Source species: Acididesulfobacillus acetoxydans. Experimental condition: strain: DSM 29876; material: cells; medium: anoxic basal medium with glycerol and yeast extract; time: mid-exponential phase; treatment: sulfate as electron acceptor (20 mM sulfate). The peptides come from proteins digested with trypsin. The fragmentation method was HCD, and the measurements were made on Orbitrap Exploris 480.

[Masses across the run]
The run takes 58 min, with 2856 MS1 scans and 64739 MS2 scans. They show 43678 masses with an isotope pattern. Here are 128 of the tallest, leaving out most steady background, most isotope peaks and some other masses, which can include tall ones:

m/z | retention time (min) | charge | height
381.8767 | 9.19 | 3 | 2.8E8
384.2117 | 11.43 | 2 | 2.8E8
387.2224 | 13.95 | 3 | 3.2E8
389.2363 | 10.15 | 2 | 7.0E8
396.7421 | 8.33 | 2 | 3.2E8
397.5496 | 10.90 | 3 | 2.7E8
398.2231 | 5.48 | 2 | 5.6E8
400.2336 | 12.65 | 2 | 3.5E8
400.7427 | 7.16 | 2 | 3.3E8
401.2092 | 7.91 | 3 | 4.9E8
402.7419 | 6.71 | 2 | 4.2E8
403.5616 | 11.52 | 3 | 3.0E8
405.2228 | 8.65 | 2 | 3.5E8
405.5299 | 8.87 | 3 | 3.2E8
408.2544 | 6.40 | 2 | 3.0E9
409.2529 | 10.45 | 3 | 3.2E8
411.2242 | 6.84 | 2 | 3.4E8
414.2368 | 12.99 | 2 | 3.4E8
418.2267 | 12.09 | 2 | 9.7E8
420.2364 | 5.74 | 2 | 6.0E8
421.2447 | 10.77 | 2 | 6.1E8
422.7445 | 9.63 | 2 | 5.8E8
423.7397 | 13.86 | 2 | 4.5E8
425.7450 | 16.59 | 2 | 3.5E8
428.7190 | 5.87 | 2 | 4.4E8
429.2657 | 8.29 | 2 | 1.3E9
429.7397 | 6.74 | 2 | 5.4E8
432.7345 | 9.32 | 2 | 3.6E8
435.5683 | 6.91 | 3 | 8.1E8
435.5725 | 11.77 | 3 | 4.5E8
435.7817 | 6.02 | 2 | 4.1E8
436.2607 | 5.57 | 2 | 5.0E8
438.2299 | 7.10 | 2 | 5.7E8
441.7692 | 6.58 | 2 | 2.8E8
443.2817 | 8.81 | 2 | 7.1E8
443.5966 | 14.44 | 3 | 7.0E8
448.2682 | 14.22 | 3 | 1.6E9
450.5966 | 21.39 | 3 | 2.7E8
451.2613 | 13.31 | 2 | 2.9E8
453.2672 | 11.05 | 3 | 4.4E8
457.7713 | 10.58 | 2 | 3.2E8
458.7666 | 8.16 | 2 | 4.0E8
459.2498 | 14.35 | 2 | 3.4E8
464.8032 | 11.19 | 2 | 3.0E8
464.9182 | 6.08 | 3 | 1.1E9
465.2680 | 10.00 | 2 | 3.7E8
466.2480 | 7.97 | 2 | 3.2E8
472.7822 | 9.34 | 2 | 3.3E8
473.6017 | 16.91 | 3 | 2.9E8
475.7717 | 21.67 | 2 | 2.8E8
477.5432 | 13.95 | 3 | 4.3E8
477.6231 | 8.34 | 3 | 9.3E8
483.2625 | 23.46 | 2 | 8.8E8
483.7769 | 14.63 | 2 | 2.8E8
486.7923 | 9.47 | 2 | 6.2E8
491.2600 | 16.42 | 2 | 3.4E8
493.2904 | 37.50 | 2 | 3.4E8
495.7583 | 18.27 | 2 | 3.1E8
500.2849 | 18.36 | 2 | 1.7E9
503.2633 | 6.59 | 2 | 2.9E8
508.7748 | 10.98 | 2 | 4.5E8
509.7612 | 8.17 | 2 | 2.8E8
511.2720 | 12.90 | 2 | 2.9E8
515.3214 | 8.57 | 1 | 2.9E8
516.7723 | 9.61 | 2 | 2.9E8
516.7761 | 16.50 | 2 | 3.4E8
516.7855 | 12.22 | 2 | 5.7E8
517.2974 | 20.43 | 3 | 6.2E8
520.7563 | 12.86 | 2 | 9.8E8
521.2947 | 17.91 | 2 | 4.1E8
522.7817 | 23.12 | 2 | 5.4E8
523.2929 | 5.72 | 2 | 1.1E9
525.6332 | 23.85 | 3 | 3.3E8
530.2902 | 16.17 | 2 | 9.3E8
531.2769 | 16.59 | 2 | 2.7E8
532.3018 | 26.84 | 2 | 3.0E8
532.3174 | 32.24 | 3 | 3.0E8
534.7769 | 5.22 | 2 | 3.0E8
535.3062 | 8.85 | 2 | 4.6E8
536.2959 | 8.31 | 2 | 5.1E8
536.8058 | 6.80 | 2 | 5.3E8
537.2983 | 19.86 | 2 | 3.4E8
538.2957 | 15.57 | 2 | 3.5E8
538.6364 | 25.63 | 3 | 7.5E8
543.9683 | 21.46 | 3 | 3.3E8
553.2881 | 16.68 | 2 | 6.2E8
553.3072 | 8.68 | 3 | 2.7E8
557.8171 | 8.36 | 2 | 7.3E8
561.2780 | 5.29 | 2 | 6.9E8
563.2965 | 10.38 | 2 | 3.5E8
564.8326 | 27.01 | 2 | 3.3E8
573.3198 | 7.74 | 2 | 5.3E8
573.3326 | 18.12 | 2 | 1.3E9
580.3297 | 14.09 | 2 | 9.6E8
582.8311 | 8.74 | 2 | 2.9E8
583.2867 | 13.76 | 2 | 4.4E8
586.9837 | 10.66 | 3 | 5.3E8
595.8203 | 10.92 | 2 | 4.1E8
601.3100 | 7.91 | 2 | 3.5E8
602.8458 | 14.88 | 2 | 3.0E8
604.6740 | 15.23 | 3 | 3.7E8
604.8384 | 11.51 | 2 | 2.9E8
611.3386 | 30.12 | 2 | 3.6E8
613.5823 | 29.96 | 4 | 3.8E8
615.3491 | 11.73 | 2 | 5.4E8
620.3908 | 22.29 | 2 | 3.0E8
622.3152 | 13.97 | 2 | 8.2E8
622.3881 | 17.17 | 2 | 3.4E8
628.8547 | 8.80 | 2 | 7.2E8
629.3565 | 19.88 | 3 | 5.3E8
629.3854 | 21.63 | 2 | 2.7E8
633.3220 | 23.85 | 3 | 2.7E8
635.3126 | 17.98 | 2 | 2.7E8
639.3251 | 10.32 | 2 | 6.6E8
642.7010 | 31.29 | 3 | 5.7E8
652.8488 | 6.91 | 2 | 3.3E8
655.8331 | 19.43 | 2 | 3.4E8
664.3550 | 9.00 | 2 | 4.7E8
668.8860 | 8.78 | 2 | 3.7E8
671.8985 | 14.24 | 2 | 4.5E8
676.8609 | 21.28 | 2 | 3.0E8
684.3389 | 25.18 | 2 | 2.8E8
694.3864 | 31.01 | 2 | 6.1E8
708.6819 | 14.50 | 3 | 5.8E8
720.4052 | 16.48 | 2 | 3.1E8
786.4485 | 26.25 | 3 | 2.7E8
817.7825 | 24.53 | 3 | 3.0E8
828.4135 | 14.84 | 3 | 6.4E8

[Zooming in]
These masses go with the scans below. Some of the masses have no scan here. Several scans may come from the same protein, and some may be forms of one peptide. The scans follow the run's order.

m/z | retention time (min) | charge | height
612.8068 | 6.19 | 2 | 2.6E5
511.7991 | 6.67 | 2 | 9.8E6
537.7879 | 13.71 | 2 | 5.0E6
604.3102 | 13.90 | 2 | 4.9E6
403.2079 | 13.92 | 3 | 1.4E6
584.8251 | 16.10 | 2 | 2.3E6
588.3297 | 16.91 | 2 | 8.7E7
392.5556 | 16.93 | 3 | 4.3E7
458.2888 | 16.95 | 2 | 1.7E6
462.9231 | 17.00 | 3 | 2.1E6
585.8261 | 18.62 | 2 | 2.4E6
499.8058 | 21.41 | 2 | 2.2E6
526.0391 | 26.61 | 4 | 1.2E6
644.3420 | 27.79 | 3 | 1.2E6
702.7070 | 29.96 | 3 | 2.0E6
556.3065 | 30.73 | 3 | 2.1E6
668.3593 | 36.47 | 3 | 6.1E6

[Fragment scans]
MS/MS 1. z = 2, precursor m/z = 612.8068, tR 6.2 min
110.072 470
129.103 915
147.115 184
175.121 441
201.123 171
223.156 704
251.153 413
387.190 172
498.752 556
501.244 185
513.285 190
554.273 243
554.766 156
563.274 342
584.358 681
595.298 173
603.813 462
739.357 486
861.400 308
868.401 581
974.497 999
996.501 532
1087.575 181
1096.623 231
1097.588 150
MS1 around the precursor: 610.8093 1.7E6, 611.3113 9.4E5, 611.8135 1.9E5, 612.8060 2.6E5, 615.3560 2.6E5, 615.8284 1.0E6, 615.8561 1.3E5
Ion assignments: 110.07 -> imm H, 175.12 -> y1+, 201.12 -> a2+, 387.19 -> internal EKE, 498.75 -> y7++, 501.24 -> y3+, 554.27 -> y8-H2O++, 563.27 -> y8++, 739.36 -> y5+, 868.40 -> y6+, 996.50 -> y7+
Proposed peptides:
  VEKETHYYR | 99%
Protein: NAD dependent epimerase/dehydratase family (DEACI_1122, A0A8S0W7B4)

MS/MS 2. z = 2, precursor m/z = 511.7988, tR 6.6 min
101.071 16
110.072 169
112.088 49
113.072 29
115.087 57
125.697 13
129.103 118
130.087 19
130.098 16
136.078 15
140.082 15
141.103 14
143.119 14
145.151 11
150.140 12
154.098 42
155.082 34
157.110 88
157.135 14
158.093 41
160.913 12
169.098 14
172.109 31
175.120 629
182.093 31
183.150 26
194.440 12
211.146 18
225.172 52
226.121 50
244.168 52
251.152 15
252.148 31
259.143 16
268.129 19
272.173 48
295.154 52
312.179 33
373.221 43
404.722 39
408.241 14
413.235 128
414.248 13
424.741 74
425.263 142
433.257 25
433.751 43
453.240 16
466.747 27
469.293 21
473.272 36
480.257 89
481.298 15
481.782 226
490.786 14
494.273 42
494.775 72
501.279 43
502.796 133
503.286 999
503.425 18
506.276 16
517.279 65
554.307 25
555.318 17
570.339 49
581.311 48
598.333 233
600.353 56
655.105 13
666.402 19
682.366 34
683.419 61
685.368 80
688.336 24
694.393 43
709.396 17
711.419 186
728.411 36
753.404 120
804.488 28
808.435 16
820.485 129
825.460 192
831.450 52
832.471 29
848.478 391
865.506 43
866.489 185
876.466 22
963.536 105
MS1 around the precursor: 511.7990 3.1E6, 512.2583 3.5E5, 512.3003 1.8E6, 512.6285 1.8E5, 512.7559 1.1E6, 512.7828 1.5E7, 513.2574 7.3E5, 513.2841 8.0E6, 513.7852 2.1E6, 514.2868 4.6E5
Ion assignments: 101.07 -> imm Q, 110.07 -> imm H, 112.09 -> imm R-NH3, 157.11 -> y1-H2O+, 158.09 -> y1-NH3+, 175.12 -> y1+, 251.15 -> internal IH, 295.15 -> y2-NH3+, 312.18 -> y2+, 408.24 -> y3-NH3+, 424.74 -> b7++, 425.26 -> y3+, 433.75 -> y7++, 469.29 -> b4+, 502.80 -> precursor-H2O++, 503.29 -> precursor-NH3++, 554.31 -> y4+, 570.34 -> a5+, 581.31 -> b5-NH3+, 598.33 -> b5+, 682.37 -> y5+, 683.42 -> a6+, 694.39 -> b6-NH3+, 711.42 -> b6+, 753.40 -> y6+, 820.49 -> a7+, 831.45 -> b7-NH3+, 848.48 -> b7+, 866.49 -> y7+
Proposed peptides:
  RLAQEIHR | 99%
Protein: NADH oxidase (DEACI_1308, A0A8S0W3M4)
Probably co-isolated: QAPQVQPTR/2 at m/z 512.78, with 373.22 -> y3+, 501.28 -> y4+, 600.35 -> y5+, 728.41 -> y6+, 825.46 -> y7+

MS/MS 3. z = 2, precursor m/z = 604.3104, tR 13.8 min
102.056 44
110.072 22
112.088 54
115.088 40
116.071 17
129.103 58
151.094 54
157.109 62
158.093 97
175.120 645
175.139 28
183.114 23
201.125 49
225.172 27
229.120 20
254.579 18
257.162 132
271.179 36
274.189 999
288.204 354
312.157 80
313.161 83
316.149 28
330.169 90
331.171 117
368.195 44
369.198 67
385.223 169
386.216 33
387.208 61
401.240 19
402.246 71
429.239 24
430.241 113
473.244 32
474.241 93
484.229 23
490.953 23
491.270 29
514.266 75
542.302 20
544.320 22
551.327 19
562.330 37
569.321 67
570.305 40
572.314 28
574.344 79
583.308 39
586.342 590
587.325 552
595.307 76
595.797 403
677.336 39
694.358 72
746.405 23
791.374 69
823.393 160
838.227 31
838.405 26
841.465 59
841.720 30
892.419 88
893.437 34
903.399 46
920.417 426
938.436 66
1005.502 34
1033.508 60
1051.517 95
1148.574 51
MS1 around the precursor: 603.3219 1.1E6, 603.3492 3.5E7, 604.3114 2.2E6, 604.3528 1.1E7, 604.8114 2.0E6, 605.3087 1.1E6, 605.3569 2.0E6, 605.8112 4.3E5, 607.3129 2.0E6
Ion assignments: 102.06 -> imm E, 112.09 -> imm R-NH3, 157.11 -> y1-H2O+, 158.09 -> y1-NH3+, 175.12 -> y1+, 271.18 -> y2-NH3+, 288.20 -> y2+, 330.17 -> b5-H2O++, 368.20 -> b3-NH3+, 385.22 -> b3+, 514.27 -> b4+, 595.31 -> precursor-H2O++, 595.80 -> precursor-NH3++, 677.34 -> b5+, 694.36 -> y6+, 791.37 -> b7+, 823.39 -> y7+, 892.42 -> a8+, 903.40 -> b8-NH3+, 920.42 -> b8+, 938.44 -> y8+, 1005.50 -> a9+, 1033.51 -> b9+, 1051.52 -> y9+
Proposed peptides:
  RLDEYGGELR | 99%
Protein: NADH oxidase (DEACI_1308, A0A8S0W3M4)

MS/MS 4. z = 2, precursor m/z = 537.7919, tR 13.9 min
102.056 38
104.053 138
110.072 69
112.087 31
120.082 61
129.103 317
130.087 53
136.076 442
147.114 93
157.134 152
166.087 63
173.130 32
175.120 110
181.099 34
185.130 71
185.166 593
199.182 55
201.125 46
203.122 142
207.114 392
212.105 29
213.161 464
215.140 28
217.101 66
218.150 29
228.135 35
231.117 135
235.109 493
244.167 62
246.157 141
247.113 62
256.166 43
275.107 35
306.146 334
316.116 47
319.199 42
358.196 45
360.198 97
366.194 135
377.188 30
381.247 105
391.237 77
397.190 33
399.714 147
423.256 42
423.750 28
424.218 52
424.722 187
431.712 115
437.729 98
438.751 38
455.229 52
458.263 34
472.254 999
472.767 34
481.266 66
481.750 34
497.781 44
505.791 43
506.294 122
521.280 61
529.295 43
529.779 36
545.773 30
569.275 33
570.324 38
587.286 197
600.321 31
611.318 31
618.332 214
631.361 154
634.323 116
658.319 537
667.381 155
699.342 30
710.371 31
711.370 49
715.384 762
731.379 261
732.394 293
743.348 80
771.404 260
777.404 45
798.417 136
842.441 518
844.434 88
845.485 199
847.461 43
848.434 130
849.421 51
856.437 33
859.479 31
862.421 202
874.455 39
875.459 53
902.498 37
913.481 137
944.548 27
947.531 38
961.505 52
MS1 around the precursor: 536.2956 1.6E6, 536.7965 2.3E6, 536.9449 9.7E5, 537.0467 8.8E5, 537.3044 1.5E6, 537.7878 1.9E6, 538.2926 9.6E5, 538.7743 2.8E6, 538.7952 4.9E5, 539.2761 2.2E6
Ion assignments: 104.05 -> imm M, 129.10 -> y1-H2O+, 130.09 -> y1-NH3+, 147.11 -> y1+, 185.17 -> a2+, 201.13 -> y2-NH3+, 213.16 -> b2+, 218.15 -> y2+, 319.20 -> y3+, 358.20 -> y7++, 360.20 -> b3+, 397.19 -> internal PPMA, 399.71 -> y8-CH4SO++, 431.71 -> y8++, 505.79 -> precursor-CH4SO++, 521.28 -> y5+, 569.28 -> internal PPMATA, 600.32 -> y6-H2O+, 618.33 -> y6+, 715.38 -> y7+, 798.42 -> y8-CH4SO+, 862.42 -> y8+
Proposed peptides:
  LVM[Oxidation]PPMATAK | 99%
Protein: NADH oxidase (DEACI_1308, A0A8S0W3M4)

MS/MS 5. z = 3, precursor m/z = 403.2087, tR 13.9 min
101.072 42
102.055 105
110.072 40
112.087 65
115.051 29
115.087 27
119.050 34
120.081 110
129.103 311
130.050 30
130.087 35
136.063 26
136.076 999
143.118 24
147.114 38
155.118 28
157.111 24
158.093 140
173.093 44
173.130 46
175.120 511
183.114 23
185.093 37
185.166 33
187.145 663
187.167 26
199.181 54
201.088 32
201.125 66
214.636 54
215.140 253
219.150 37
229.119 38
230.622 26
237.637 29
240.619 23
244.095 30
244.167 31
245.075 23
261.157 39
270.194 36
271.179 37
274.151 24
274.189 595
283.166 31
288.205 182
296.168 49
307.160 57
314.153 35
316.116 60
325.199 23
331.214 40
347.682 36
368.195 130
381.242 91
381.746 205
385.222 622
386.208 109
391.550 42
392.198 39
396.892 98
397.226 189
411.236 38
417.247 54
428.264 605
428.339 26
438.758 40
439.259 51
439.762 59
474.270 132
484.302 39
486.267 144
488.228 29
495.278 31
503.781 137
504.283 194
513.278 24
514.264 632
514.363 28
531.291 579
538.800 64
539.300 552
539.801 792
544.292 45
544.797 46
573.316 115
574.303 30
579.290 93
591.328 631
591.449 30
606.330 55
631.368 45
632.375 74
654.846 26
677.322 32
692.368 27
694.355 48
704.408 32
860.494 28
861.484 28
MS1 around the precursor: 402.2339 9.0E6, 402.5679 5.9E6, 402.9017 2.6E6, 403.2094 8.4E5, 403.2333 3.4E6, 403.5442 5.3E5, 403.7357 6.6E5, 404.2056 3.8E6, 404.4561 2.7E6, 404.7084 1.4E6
The same neutral mass as scan 3, in a different charge state and at about the same time. The peaks in common include that scan's b3+, b4+, b5+, y1+, y2+ and y6+.
Ion assignments: 102.06 -> imm E, 112.09 -> imm R-NH3, 136.08 -> imm Y, 157.11 -> y1-H2O+, 158.09 -> y1-NH3+, 175.12 -> y1+, 237.64 -> y4++, 244.10 -> internal GGE, 270.19 -> b2+, 271.18 -> y2-NH3+, 288.21 -> y2+, 347.68 -> y6++, 368.20 -> b3-NH3+, 385.22 -> b3+, 417.25 -> y3+, 474.27 -> y4+, 486.27 -> a4+, 513.28 -> y5-H2O+, 514.26 -> b4+, 531.29 -> y5+, 677.32 -> b5+, 694.36 -> y6+
Proposed peptides:
  RLDEYGGELR | 99%
Protein: NADH oxidase (DEACI_1308, A0A8S0W3M4)

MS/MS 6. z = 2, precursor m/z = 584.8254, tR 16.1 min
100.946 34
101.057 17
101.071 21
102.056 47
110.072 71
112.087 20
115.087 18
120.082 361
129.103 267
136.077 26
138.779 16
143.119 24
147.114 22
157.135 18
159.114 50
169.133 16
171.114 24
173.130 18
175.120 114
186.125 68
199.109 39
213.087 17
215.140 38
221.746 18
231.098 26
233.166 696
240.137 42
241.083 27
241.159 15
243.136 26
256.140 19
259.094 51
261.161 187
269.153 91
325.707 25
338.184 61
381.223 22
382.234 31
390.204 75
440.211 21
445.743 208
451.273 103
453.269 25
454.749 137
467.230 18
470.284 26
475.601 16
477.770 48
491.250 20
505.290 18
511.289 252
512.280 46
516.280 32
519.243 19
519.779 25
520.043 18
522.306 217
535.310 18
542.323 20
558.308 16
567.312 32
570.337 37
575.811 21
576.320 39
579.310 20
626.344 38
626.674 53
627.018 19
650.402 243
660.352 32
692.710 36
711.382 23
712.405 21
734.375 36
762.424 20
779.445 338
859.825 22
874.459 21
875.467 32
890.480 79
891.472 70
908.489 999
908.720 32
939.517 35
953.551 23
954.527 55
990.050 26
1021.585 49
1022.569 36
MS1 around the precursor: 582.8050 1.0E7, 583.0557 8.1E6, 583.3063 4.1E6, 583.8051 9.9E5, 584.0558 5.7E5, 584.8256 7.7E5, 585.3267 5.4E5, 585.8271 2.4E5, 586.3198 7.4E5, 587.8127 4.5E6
Ion assignments: 102.06 -> imm E, 112.09 -> imm R-NH3, 120.08 -> imm F, 136.08 -> imm Y, 175.12 -> y1+, 215.14 -> internal IE-CO, 231.10 -> internal EE-CO, 233.17 -> a2+, 241.08 -> internal EE-H2O, 243.14 -> internal IE, 259.09 -> internal EE, 261.16 -> b2+, 325.71 -> y5++, 338.18 -> y2+, 381.22 -> y6-H2O++, 390.20 -> b3+, 445.74 -> y7-H2O++, 451.27 -> y3+, 454.75 -> y7++, 491.25 -> a4+, 511.29 -> y8++, 519.24 -> b4+, 522.31 -> y4+, 650.40 -> y5+, 762.42 -> y6-NH3+, 779.45 -> y6+, 890.48 -> y7-H2O+, 891.47 -> y7-NH3+, 908.49 -> y7+
Proposed peptides:
  FIEEKALYR | 99%
Protein: Probable nicotinate-nucleotide adenylyltransferase (nadD, A0A8S0XUG5)

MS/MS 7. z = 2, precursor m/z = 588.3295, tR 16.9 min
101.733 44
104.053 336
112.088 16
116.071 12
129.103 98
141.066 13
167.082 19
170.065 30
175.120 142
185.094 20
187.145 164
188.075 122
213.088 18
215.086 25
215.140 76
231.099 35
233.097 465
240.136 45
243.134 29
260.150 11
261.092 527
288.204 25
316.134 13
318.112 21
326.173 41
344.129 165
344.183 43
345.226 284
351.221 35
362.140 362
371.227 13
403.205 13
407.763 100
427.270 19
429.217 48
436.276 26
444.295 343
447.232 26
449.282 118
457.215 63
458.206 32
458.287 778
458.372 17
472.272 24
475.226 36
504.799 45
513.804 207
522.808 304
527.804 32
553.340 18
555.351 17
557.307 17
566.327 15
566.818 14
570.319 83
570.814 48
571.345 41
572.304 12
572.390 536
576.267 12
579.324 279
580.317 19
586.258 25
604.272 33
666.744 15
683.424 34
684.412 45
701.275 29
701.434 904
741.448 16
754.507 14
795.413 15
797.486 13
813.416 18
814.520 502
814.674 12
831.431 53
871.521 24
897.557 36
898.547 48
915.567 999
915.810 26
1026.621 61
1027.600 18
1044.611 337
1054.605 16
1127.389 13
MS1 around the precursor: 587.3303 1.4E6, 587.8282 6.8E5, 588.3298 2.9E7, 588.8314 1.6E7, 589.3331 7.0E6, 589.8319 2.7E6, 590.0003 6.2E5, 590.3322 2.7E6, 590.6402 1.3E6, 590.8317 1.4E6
Ion assignments: 104.05 -> imm M, 112.09 -> imm R-NH3, 175.12 -> y1+, 187.15 -> internal TL-CO, 213.09 -> internal ET-H2O, 215.14 -> internal TL, 231.10 -> internal ET, 233.10 -> a2+, 243.13 -> internal LE, 261.09 -> b2+, 288.20 -> y2+, 326.17 -> internal ETL-H2O, 344.13 -> b3-H2O+, 344.18 -> internal ETL, 345.23 -> y3+, 351.22 -> y6++, 362.14 -> b3+, 407.76 -> y7++, 427.27 -> y4-NH3+, 444.30 -> y4+, 447.23 -> a4+, 449.28 -> y8-H2O++, 457.22 -> b4-H2O+, 458.29 -> y8++, 475.23 -> b4+, 513.80 -> y9-H2O++, 522.81 -> y9++, 572.39 -> y5+, 579.32 -> precursor-H2O++, 586.26 -> b5-H2O+, 604.27 -> b5+, 683.42 -> y6-H2O+, 684.41 -> y6-NH3+, 701.43 -> y6+, 797.49 -> y7-NH3+, 813.42 -> b7-H2O+, 814.52 -> y7+, 831.43 -> b7+, 897.56 -> y8-H2O+, 898.55 -> y8-NH3+, 915.57 -> y8+, 1044.61 -> y9+
Proposed peptides:
  METLEKVGLR | 99%
Protein: Ornithine carbamoyltransferase (DEACI_0504, A0A8S0WEM8)

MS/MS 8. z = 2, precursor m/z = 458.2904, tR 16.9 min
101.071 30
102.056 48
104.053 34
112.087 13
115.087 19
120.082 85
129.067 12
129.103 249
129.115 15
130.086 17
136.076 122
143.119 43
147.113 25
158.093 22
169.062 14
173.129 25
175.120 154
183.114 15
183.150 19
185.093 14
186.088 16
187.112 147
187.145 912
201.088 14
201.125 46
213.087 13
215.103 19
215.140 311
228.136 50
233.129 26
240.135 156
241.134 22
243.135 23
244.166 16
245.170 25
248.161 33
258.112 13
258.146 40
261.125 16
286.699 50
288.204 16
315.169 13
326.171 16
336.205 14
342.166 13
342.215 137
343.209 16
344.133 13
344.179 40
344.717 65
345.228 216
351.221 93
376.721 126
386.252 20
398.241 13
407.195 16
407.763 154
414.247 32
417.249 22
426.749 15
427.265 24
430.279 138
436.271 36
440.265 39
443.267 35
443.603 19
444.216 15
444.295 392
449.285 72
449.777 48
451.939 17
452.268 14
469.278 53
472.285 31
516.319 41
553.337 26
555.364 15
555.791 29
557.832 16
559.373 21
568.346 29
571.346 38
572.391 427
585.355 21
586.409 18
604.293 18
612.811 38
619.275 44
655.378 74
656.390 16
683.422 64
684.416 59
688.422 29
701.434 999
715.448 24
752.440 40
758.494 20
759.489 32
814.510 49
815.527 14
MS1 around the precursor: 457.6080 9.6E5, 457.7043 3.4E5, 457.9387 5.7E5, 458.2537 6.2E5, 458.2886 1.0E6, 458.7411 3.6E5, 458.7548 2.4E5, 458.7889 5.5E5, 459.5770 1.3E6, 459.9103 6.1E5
Relative to scan 7, the neutral mass is about 260.08 Da lighter. Shared peaks include that scan's y1+, y2+, y3+, y4+, y5+, y6+, y6++ and y7++. Moved by the same mass: that scan's b7+ to 571.35 (b5+ here).
Ion assignments: 102.06 -> imm E, 112.09 -> imm R-NH3, 129.12 -> imm R, 158.09 -> y1-NH3+, 175.12 -> y1+, 187.15 -> a2+, 215.14 -> b2+, 240.14 -> internal EK-H2O, 243.14 -> internal LE, 258.15 -> internal EK, 286.70 -> y5++, 288.20 -> y2+, 326.17 -> b3-H2O+, 342.22 -> y6-H2O++, 345.23 -> y3+, 351.22 -> y6++, 407.76 -> y7++, 427.27 -> y4-NH3+, 444.30 -> y4+, 449.29 -> precursor-H2O++, 449.78 -> precursor-NH3++, 553.34 -> b5-H2O+, 555.36 -> y5-NH3+, 571.35 -> b5+, 572.39 -> y5+, 683.42 -> y6-H2O+, 701.43 -> y6+
Proposed peptides:
  TLEKVGLR | 99%
Protein: Ornithine carbamoyltransferase (DEACI_0504, A0A8S0WEM8)

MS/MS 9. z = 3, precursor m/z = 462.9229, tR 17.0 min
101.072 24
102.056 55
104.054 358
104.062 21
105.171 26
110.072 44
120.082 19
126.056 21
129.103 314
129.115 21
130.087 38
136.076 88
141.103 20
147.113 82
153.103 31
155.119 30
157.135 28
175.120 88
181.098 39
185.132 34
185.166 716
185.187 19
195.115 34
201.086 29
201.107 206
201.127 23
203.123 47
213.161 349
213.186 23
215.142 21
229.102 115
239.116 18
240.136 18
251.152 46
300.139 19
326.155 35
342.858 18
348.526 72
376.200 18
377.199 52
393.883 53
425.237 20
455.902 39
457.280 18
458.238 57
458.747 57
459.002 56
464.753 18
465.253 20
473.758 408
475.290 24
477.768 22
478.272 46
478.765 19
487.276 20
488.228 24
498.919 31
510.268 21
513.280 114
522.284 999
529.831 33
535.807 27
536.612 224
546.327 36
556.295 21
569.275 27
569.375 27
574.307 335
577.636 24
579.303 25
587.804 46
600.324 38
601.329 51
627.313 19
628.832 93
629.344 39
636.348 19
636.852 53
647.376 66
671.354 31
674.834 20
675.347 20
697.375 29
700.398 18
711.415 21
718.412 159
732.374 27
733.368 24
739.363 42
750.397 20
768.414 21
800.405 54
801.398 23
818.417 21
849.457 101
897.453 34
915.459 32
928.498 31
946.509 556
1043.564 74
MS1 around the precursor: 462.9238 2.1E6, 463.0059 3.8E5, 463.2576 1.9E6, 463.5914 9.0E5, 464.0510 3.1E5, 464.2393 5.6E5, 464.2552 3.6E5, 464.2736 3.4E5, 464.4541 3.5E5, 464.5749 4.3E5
Against scan 4, the neutral mass is about 312.18 Da heavier. The peaks in common include scan 4's b2+ and y1+. Shifted by that mass, divided by the ion's charge: scan 4's y8++ to 587.80 (y11++ here).
Ion assignments: 102.06 -> imm E, 104.05 -> imm M, 129.10 -> y1-H2O+, 130.09 -> y1-NH3+, 147.11 -> y1+, 185.17 -> a2+, 195.12 -> internal PP, 201.09 -> internal AE, 201.11 -> internal MP-CO, 213.16 -> b2+, 229.10 -> internal MP, 300.14 -> internal PMA, 326.16 -> internal MPP, 348.53 -> y10+++, 457.28 -> y4-H2O+, 464.75 -> y9-H2O++, 465.25 -> y9-H2O++ M+1, 473.76 -> y9++, 475.29 -> y4+, 513.28 -> y10-H2O++, 522.28 -> y10++, 546.33 -> y5+, 569.28 -> internal PPMATA, 587.80 -> y11++, 600.32 -> internal PMATAK, 628.83 -> y12-NH3++, 647.38 -> y6+, 700.40 -> y7-H2O+, 718.41 -> y7+, 849.46 -> y8+, 928.50 -> y9-H2O+, 946.51 -> y9+, 1043.56 -> y10+
Proposed peptides:
  LVMPPMATAKAEK | 99%
Protein: NADH oxidase (DEACI_1308, A0A8S0W3M4)

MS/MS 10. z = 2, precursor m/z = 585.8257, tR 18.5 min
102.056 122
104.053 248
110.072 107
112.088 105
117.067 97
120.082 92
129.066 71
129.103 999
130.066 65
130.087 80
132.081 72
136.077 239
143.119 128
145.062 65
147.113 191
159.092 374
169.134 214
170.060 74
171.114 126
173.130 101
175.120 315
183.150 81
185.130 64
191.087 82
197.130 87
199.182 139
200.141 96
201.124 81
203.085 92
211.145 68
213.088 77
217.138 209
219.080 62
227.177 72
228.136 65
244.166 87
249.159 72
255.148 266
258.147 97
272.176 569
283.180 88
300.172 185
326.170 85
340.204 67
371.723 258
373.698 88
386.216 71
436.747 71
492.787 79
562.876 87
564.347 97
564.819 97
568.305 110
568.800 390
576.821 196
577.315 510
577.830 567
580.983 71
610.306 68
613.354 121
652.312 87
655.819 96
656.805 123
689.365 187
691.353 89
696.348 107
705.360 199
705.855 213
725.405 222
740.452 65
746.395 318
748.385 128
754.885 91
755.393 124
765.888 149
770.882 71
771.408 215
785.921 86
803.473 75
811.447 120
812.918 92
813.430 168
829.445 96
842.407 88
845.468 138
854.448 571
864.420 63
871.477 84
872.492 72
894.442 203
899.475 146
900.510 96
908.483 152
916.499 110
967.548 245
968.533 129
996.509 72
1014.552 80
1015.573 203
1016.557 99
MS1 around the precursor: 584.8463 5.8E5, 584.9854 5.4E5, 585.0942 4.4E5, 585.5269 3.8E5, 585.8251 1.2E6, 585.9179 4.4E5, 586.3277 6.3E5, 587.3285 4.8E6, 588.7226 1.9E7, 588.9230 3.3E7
Ion assignments: 102.06 -> imm E, 112.09 -> imm R-NH3, 159.09 -> imm W, 175.12 -> y1+, 255.15 -> y2-NH3+, 272.18 -> y2+, 300.17 -> b2+, 371.72 -> y6++, 386.22 -> y3+, 492.79 -> y8++, 576.82 -> precursor-H2O++, 577.32 -> precursor-NH3++, 725.41 -> y6-NH3+, 854.45 -> y7-NH3+, 871.48 -> y7+, 899.48 -> b7+, 967.55 -> y8-NH3+
Proposed peptides:
  WLESLRNPR | 98%
Protein: Ribonuclease TTHA0252 (DEACI_2522, A0A8S0WGF7)

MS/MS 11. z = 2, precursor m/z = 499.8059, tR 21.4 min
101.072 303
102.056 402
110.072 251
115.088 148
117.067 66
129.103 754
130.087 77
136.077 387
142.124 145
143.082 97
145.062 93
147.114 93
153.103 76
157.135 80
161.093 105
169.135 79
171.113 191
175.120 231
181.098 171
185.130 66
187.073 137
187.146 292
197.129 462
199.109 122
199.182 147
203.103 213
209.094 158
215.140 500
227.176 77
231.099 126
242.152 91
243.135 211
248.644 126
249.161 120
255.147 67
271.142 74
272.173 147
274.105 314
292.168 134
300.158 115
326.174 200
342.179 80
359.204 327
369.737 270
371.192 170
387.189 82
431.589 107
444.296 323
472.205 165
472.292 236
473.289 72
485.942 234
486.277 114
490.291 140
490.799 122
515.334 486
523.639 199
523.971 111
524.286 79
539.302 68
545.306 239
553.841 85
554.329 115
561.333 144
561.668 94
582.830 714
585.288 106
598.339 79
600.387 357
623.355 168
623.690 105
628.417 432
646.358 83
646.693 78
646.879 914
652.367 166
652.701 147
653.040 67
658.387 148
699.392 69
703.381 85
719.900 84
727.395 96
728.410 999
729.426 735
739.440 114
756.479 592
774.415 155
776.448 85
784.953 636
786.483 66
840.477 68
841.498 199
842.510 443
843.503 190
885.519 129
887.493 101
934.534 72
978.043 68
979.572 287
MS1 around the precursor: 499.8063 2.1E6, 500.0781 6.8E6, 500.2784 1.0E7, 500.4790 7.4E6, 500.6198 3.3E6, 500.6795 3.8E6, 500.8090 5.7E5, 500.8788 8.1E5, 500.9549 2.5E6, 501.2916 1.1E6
Ion assignments: 101.07 -> imm Q, 102.06 -> imm E, 175.12 -> y1+, 215.14 -> a2+, 243.14 -> b2+, 371.19 -> b3+, 444.30 -> y4+, 490.80 -> precursor-H2O++, 515.33 -> y5+, 628.42 -> y6+, 756.48 -> y7+, 885.52 -> y8+
Proposed peptides:
  LEQLAGVIR | 99%
Protein: Ribonuclease TTHA0252 (DEACI_2522, A0A8S0WGF7)
Probably co-isolated: LTEPTSGEIIYKGQHLEKLSPR/5 at m/z 500.08, with 272.17 -> y2+, 359.20 -> y3+, 472.29 -> y4+, 600.39 -> y5+, 729.43 -> y6+, 842.51 -> y7+, 979.57 -> y8+

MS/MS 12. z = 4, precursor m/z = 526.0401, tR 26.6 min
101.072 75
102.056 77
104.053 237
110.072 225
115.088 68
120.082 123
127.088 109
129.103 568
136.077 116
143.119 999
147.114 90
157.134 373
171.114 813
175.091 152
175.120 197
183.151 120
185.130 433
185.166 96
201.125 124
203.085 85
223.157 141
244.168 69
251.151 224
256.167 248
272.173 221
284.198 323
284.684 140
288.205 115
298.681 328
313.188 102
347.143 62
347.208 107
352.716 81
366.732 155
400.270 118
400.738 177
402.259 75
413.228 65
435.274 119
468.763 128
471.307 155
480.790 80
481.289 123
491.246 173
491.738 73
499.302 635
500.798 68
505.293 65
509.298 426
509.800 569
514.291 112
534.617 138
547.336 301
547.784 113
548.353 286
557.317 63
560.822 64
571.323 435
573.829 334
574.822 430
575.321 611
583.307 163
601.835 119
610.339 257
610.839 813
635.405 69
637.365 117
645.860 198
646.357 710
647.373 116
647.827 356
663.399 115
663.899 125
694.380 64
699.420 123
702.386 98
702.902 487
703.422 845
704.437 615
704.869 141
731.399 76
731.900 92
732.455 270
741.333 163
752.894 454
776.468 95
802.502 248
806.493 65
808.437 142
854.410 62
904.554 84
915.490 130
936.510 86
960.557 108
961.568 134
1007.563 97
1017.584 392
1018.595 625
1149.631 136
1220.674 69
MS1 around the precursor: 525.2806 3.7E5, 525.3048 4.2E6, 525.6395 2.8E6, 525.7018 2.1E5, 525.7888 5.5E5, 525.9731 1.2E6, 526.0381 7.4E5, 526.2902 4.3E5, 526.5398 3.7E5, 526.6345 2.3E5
Ion assignments: 102.06 -> imm E, 136.08 -> imm Y, 175.12 -> y1+, 298.68 -> b6++, 347.21 -> b7++, 402.26 -> y3+, 471.31 -> a5+, 481.29 -> b5-H2O+, 491.25 -> y8++, 499.30 -> b5+, 534.62 -> y14+++, 547.78 -> y9++, 583.31 -> y10++, 647.83 -> y11++, 752.89 -> y13++, 806.49 -> b8+
Proposed peptides:
  TRAGLPPLEAIYTAEDARR as its M+1 isotope | 90%
Protein: Ribonuclease TTHA0252 (DEACI_2522, A0A8S0WGF7)

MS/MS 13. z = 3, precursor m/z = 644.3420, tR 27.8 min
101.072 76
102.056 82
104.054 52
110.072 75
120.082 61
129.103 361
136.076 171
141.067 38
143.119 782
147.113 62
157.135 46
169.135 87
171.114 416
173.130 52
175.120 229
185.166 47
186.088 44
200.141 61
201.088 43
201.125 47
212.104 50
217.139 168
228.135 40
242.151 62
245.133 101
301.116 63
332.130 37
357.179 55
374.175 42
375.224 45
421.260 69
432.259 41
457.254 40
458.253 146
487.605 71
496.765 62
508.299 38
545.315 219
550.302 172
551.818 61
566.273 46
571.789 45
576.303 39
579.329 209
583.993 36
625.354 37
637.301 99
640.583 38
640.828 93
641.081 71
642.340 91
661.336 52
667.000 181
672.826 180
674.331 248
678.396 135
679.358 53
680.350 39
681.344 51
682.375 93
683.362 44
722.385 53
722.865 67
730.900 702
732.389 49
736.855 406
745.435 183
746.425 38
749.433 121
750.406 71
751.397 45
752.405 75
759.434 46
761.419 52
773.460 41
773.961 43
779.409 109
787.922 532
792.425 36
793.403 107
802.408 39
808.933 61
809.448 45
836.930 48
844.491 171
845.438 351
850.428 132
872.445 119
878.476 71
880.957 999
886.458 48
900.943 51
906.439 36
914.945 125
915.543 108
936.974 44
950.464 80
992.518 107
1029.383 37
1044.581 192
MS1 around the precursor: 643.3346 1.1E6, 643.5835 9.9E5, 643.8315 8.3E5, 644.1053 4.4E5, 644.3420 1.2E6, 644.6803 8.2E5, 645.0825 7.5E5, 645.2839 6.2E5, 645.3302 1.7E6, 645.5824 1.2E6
Ion assignments: 102.06 -> imm E, 120.08 -> imm F, 143.12 -> a2+, 171.11 -> b2+, 173.13 -> internal SL-CO, 175.12 -> y1+, 201.13 -> internal SL, 212.10 -> internal NP, 242.15 -> b3+, 301.12 -> internal ADN, 357.18 -> b4+, 508.30 -> y8++, 551.82 -> y9++, 625.35 -> y10++, 682.38 -> y11++, 722.39 -> y12-NH3++, 730.90 -> y12++, 779.41 -> y13-NH3++, 787.92 -> y13++, 836.93 -> y14-NH3++, 845.44 -> y14++, 872.45 -> y15-NH3++, 880.96 -> y15++
Proposed peptides:
  AVADNPNFSLSRLEIER | 99%
Protein: Probable nicotinate-nucleotide adenylyltransferase (nadD, A0A8S0XUG5)
Probably co-isolated: IMEAVSIPVMAK/2 at m/z 644.86, with 147.11 -> y1+, 245.13 -> b2+, 374.18 -> b3+, 545.32 -> y5+, 745.44 -> y7+, 915.54 -> y9+, 1044.58 -> y10+

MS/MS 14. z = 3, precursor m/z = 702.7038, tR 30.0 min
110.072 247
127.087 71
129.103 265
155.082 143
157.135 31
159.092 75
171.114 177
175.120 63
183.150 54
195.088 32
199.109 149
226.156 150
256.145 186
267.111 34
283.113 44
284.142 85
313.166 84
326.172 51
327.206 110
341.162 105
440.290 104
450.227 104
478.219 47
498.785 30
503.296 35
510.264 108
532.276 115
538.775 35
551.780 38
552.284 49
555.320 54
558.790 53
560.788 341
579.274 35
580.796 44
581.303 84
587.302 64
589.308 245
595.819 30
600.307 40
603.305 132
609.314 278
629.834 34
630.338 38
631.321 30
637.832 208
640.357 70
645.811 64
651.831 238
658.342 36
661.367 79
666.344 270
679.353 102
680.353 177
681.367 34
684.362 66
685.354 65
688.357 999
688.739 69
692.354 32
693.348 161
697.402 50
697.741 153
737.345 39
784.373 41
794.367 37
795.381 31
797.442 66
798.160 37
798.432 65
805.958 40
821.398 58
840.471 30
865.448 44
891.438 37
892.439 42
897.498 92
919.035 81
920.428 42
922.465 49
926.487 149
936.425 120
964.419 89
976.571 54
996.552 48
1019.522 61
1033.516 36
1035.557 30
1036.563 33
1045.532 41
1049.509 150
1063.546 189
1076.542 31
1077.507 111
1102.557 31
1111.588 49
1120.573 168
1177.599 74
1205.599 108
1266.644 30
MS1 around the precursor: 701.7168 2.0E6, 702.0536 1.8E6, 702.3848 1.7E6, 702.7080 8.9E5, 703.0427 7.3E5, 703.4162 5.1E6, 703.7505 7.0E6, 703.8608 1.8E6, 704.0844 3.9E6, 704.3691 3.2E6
Ion assignments: 110.07 -> imm H, 175.12 -> y1+, 283.11 -> a2+, 498.79 -> y9++, 503.30 -> y4+, 552.28 -> b4+, 640.36 -> y5+, 661.37 -> y12++, 784.37 -> b6+, 840.47 -> y7+, 897.50 -> y8+, 1111.59 -> y10+
Proposed peptides:
  M[Oxidation]YKLTMPLDVGSLHLTNR as its M+1 isotope | 80%
  MYKLTM[Oxidation]PLDVGSLHLTNR as its M+1 isotope | 10%
Localization is not certain.
Protein: NADH oxidase (DEACI_1308, A0A8S0W3M4)

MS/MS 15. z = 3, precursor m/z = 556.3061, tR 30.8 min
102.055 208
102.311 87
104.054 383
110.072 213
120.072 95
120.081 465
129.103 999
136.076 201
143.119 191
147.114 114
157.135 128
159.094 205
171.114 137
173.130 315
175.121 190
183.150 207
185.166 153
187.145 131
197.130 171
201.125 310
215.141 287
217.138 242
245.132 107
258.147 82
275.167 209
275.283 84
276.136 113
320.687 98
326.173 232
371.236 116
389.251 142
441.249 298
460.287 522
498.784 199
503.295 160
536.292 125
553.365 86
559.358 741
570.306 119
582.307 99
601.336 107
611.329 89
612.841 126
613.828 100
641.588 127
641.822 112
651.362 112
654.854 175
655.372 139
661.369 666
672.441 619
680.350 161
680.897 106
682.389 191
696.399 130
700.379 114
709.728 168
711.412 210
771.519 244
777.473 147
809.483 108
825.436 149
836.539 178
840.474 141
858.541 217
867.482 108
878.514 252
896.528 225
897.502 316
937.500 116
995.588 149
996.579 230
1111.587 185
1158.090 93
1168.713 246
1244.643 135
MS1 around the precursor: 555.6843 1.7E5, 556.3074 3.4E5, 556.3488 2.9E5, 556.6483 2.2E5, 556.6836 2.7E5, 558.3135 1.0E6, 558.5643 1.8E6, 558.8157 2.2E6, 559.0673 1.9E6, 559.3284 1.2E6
Ion assignments: 104.05 -> imm M, 110.07 -> imm H, 175.12 -> y1+, 187.15 -> a2+, 197.13 -> b2-H2O+, 215.14 -> b2+, 320.69 -> y5++, 326.17 -> internal PLD, 441.25 -> y12+++, 498.78 -> y9++, 503.30 -> y4+, 612.84 -> y11++, 661.37 -> y12++, 840.47 -> y7+, 897.50 -> y8+, 996.58 -> y9+, 1111.59 -> y10+
Proposed peptides:
  LTMPLDVGSLHLTNR | 99%
Protein: NADH oxidase (DEACI_1308, A0A8S0W3M4)
Probably co-isolated: LSGLKPNVSVLVATIR/3 at m/z 556.35, with 201.13 -> b2+, 258.15 -> b3+, 389.25 -> y3+, 559.36 -> y5+, 672.44 -> y6+, 771.52 -> y7+, 858.54 -> y8+, 896.53 -> b9+, 995.59 -> b10+, 1168.71 -> y11+

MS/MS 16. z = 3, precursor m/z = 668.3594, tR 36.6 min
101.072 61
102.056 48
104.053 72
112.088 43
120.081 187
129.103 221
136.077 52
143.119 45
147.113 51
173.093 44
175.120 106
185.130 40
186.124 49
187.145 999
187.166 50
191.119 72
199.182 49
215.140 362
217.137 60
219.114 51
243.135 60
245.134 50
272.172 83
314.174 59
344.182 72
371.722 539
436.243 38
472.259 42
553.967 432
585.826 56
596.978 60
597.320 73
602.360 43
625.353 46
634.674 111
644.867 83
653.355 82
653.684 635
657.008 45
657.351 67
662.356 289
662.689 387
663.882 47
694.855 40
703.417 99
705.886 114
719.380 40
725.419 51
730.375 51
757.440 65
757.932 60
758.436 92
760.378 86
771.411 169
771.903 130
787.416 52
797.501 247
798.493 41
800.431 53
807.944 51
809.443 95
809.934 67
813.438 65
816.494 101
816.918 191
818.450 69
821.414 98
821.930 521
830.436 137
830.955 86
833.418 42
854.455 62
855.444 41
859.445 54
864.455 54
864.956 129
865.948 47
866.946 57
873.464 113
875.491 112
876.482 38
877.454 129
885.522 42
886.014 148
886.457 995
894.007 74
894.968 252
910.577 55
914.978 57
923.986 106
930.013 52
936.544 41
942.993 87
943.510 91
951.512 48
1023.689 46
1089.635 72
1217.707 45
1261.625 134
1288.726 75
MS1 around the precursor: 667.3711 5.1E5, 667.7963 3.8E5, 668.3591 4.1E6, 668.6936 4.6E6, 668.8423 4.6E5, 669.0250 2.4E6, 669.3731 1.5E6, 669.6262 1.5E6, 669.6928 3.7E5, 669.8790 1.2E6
Compared with scan 10, this peptide measures about 832.42 Da heavier. Recurring here: that scan's y1+, y2+ and y6++.
Ion assignments: 102.06 -> imm E, 104.05 -> imm M, 112.09 -> imm R-NH3, 175.12 -> y1+, 187.15 -> a2+, 215.14 -> b2+, 243.14 -> internal LE, 272.17 -> y2+, 344.18 -> b3+, 371.72 -> y6++, 436.24 -> y7++, 553.97 -> y13+++, 585.83 -> y9++, 596.98 -> y14+++, 634.67 -> y15+++, 662.36 -> precursor-H2O+++, 662.69 -> precursor-NH3+++, 663.88 -> y10++, 705.89 -> y11-NH3++, 771.41 -> y12-NH3++, 800.43 -> b13-H2O++, 821.93 -> y13-NH3++, 830.44 -> y13++, 833.42 -> b7+, 854.46 -> y7-NH3+, 886.46 -> y14-NH3++, 894.97 -> y14++, 914.98 -> b15++, 942.99 -> y15-NH3++, 951.51 -> y15++, 1261.63 -> b10+
Proposed peptides:
  TLETMTRWLESLRNPR | 99%
Protein: Ribonuclease TTHA0252 (DEACI_2522, A0A8S0WGF7)

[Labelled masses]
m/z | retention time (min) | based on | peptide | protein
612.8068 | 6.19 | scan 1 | VEKETHYYR | NAD dependent epimerase/dehydratase family (A0A8S0W7B4)
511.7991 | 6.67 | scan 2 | RLAQEIHR | NADH oxidase (A0A8S0W3M4)
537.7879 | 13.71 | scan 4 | LVM[Oxidation]PPMATAK | NADH oxidase (A0A8S0W3M4)
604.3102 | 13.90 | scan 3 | RLDEYGGELR | NADH oxidase (A0A8S0W3M4)
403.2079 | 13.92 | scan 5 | RLDEYGGELR | NADH oxidase (A0A8S0W3M4)
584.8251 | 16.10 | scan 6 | FIEEKALYR | nadD
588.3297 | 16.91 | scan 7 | METLEKVGLR | Ornithine carbamoyltransferase (A0A8S0WEM8)
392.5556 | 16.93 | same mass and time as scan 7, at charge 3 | METLEKVGLR | Ornithine carbamoyltransferase (A0A8S0WEM8)
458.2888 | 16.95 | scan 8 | TLEKVGLR | Ornithine carbamoyltransferase (A0A8S0WEM8)
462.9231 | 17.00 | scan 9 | LVMPPMATAKAEK | NADH oxidase (A0A8S0W3M4)
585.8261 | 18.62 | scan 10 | WLESLRNPR | Ribonuclease TTHA0252 (A0A8S0WGF7)
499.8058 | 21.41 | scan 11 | LEQLAGVIR | Ribonuclease TTHA0252 (A0A8S0WGF7)
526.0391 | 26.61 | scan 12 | TRAGLPPLEAIYTAEDARR as its M+1 isotope | Ribonuclease TTHA0252 (A0A8S0WGF7)
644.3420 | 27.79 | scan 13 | AVADNPNFSLSRLEIER | nadD
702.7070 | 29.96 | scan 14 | M[Oxidation]YKLTMPLDVGSLHLTNR as its M+1 isotope (site uncertain) | NADH oxidase (A0A8S0W3M4)
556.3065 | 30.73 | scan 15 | LTMPLDVGSLHLTNR | NADH oxidase (A0A8S0W3M4)
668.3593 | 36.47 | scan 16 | TLETMTRWLESLRNPR | Ribonuclease TTHA0252 (A0A8S0WGF7)

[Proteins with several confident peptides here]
- Scans 2, 3, 4, 5, 9, 14 and 15: 6 peptides of NADH oxidase (DEACI_1308, A0A8S0W3M4). These scans cover residues 1-31, 86-93 and 184-193 of its 330 residues.
- Scans 6 and 13: 2 peptides of Probable nicotinate-nucleotide adenylyltransferase (nadD, A0A8S0XUG5). These scans cover residues 88-104 and 217-225 of its 227 residues.
- Scans 7 and 8: 2 peptides of Ornithine carbamoyltransferase (DEACI_0504, A0A8S0WEM8). These scans cover residues 3-12 of its 316 residues.
- Scans 10, 11, 12 and 16: 4 peptides of Ribonuclease TTHA0252 (DEACI_2522, A0A8S0WGF7). These scans cover residues 115-133, 226-234 and 551-566 of its 568 residues.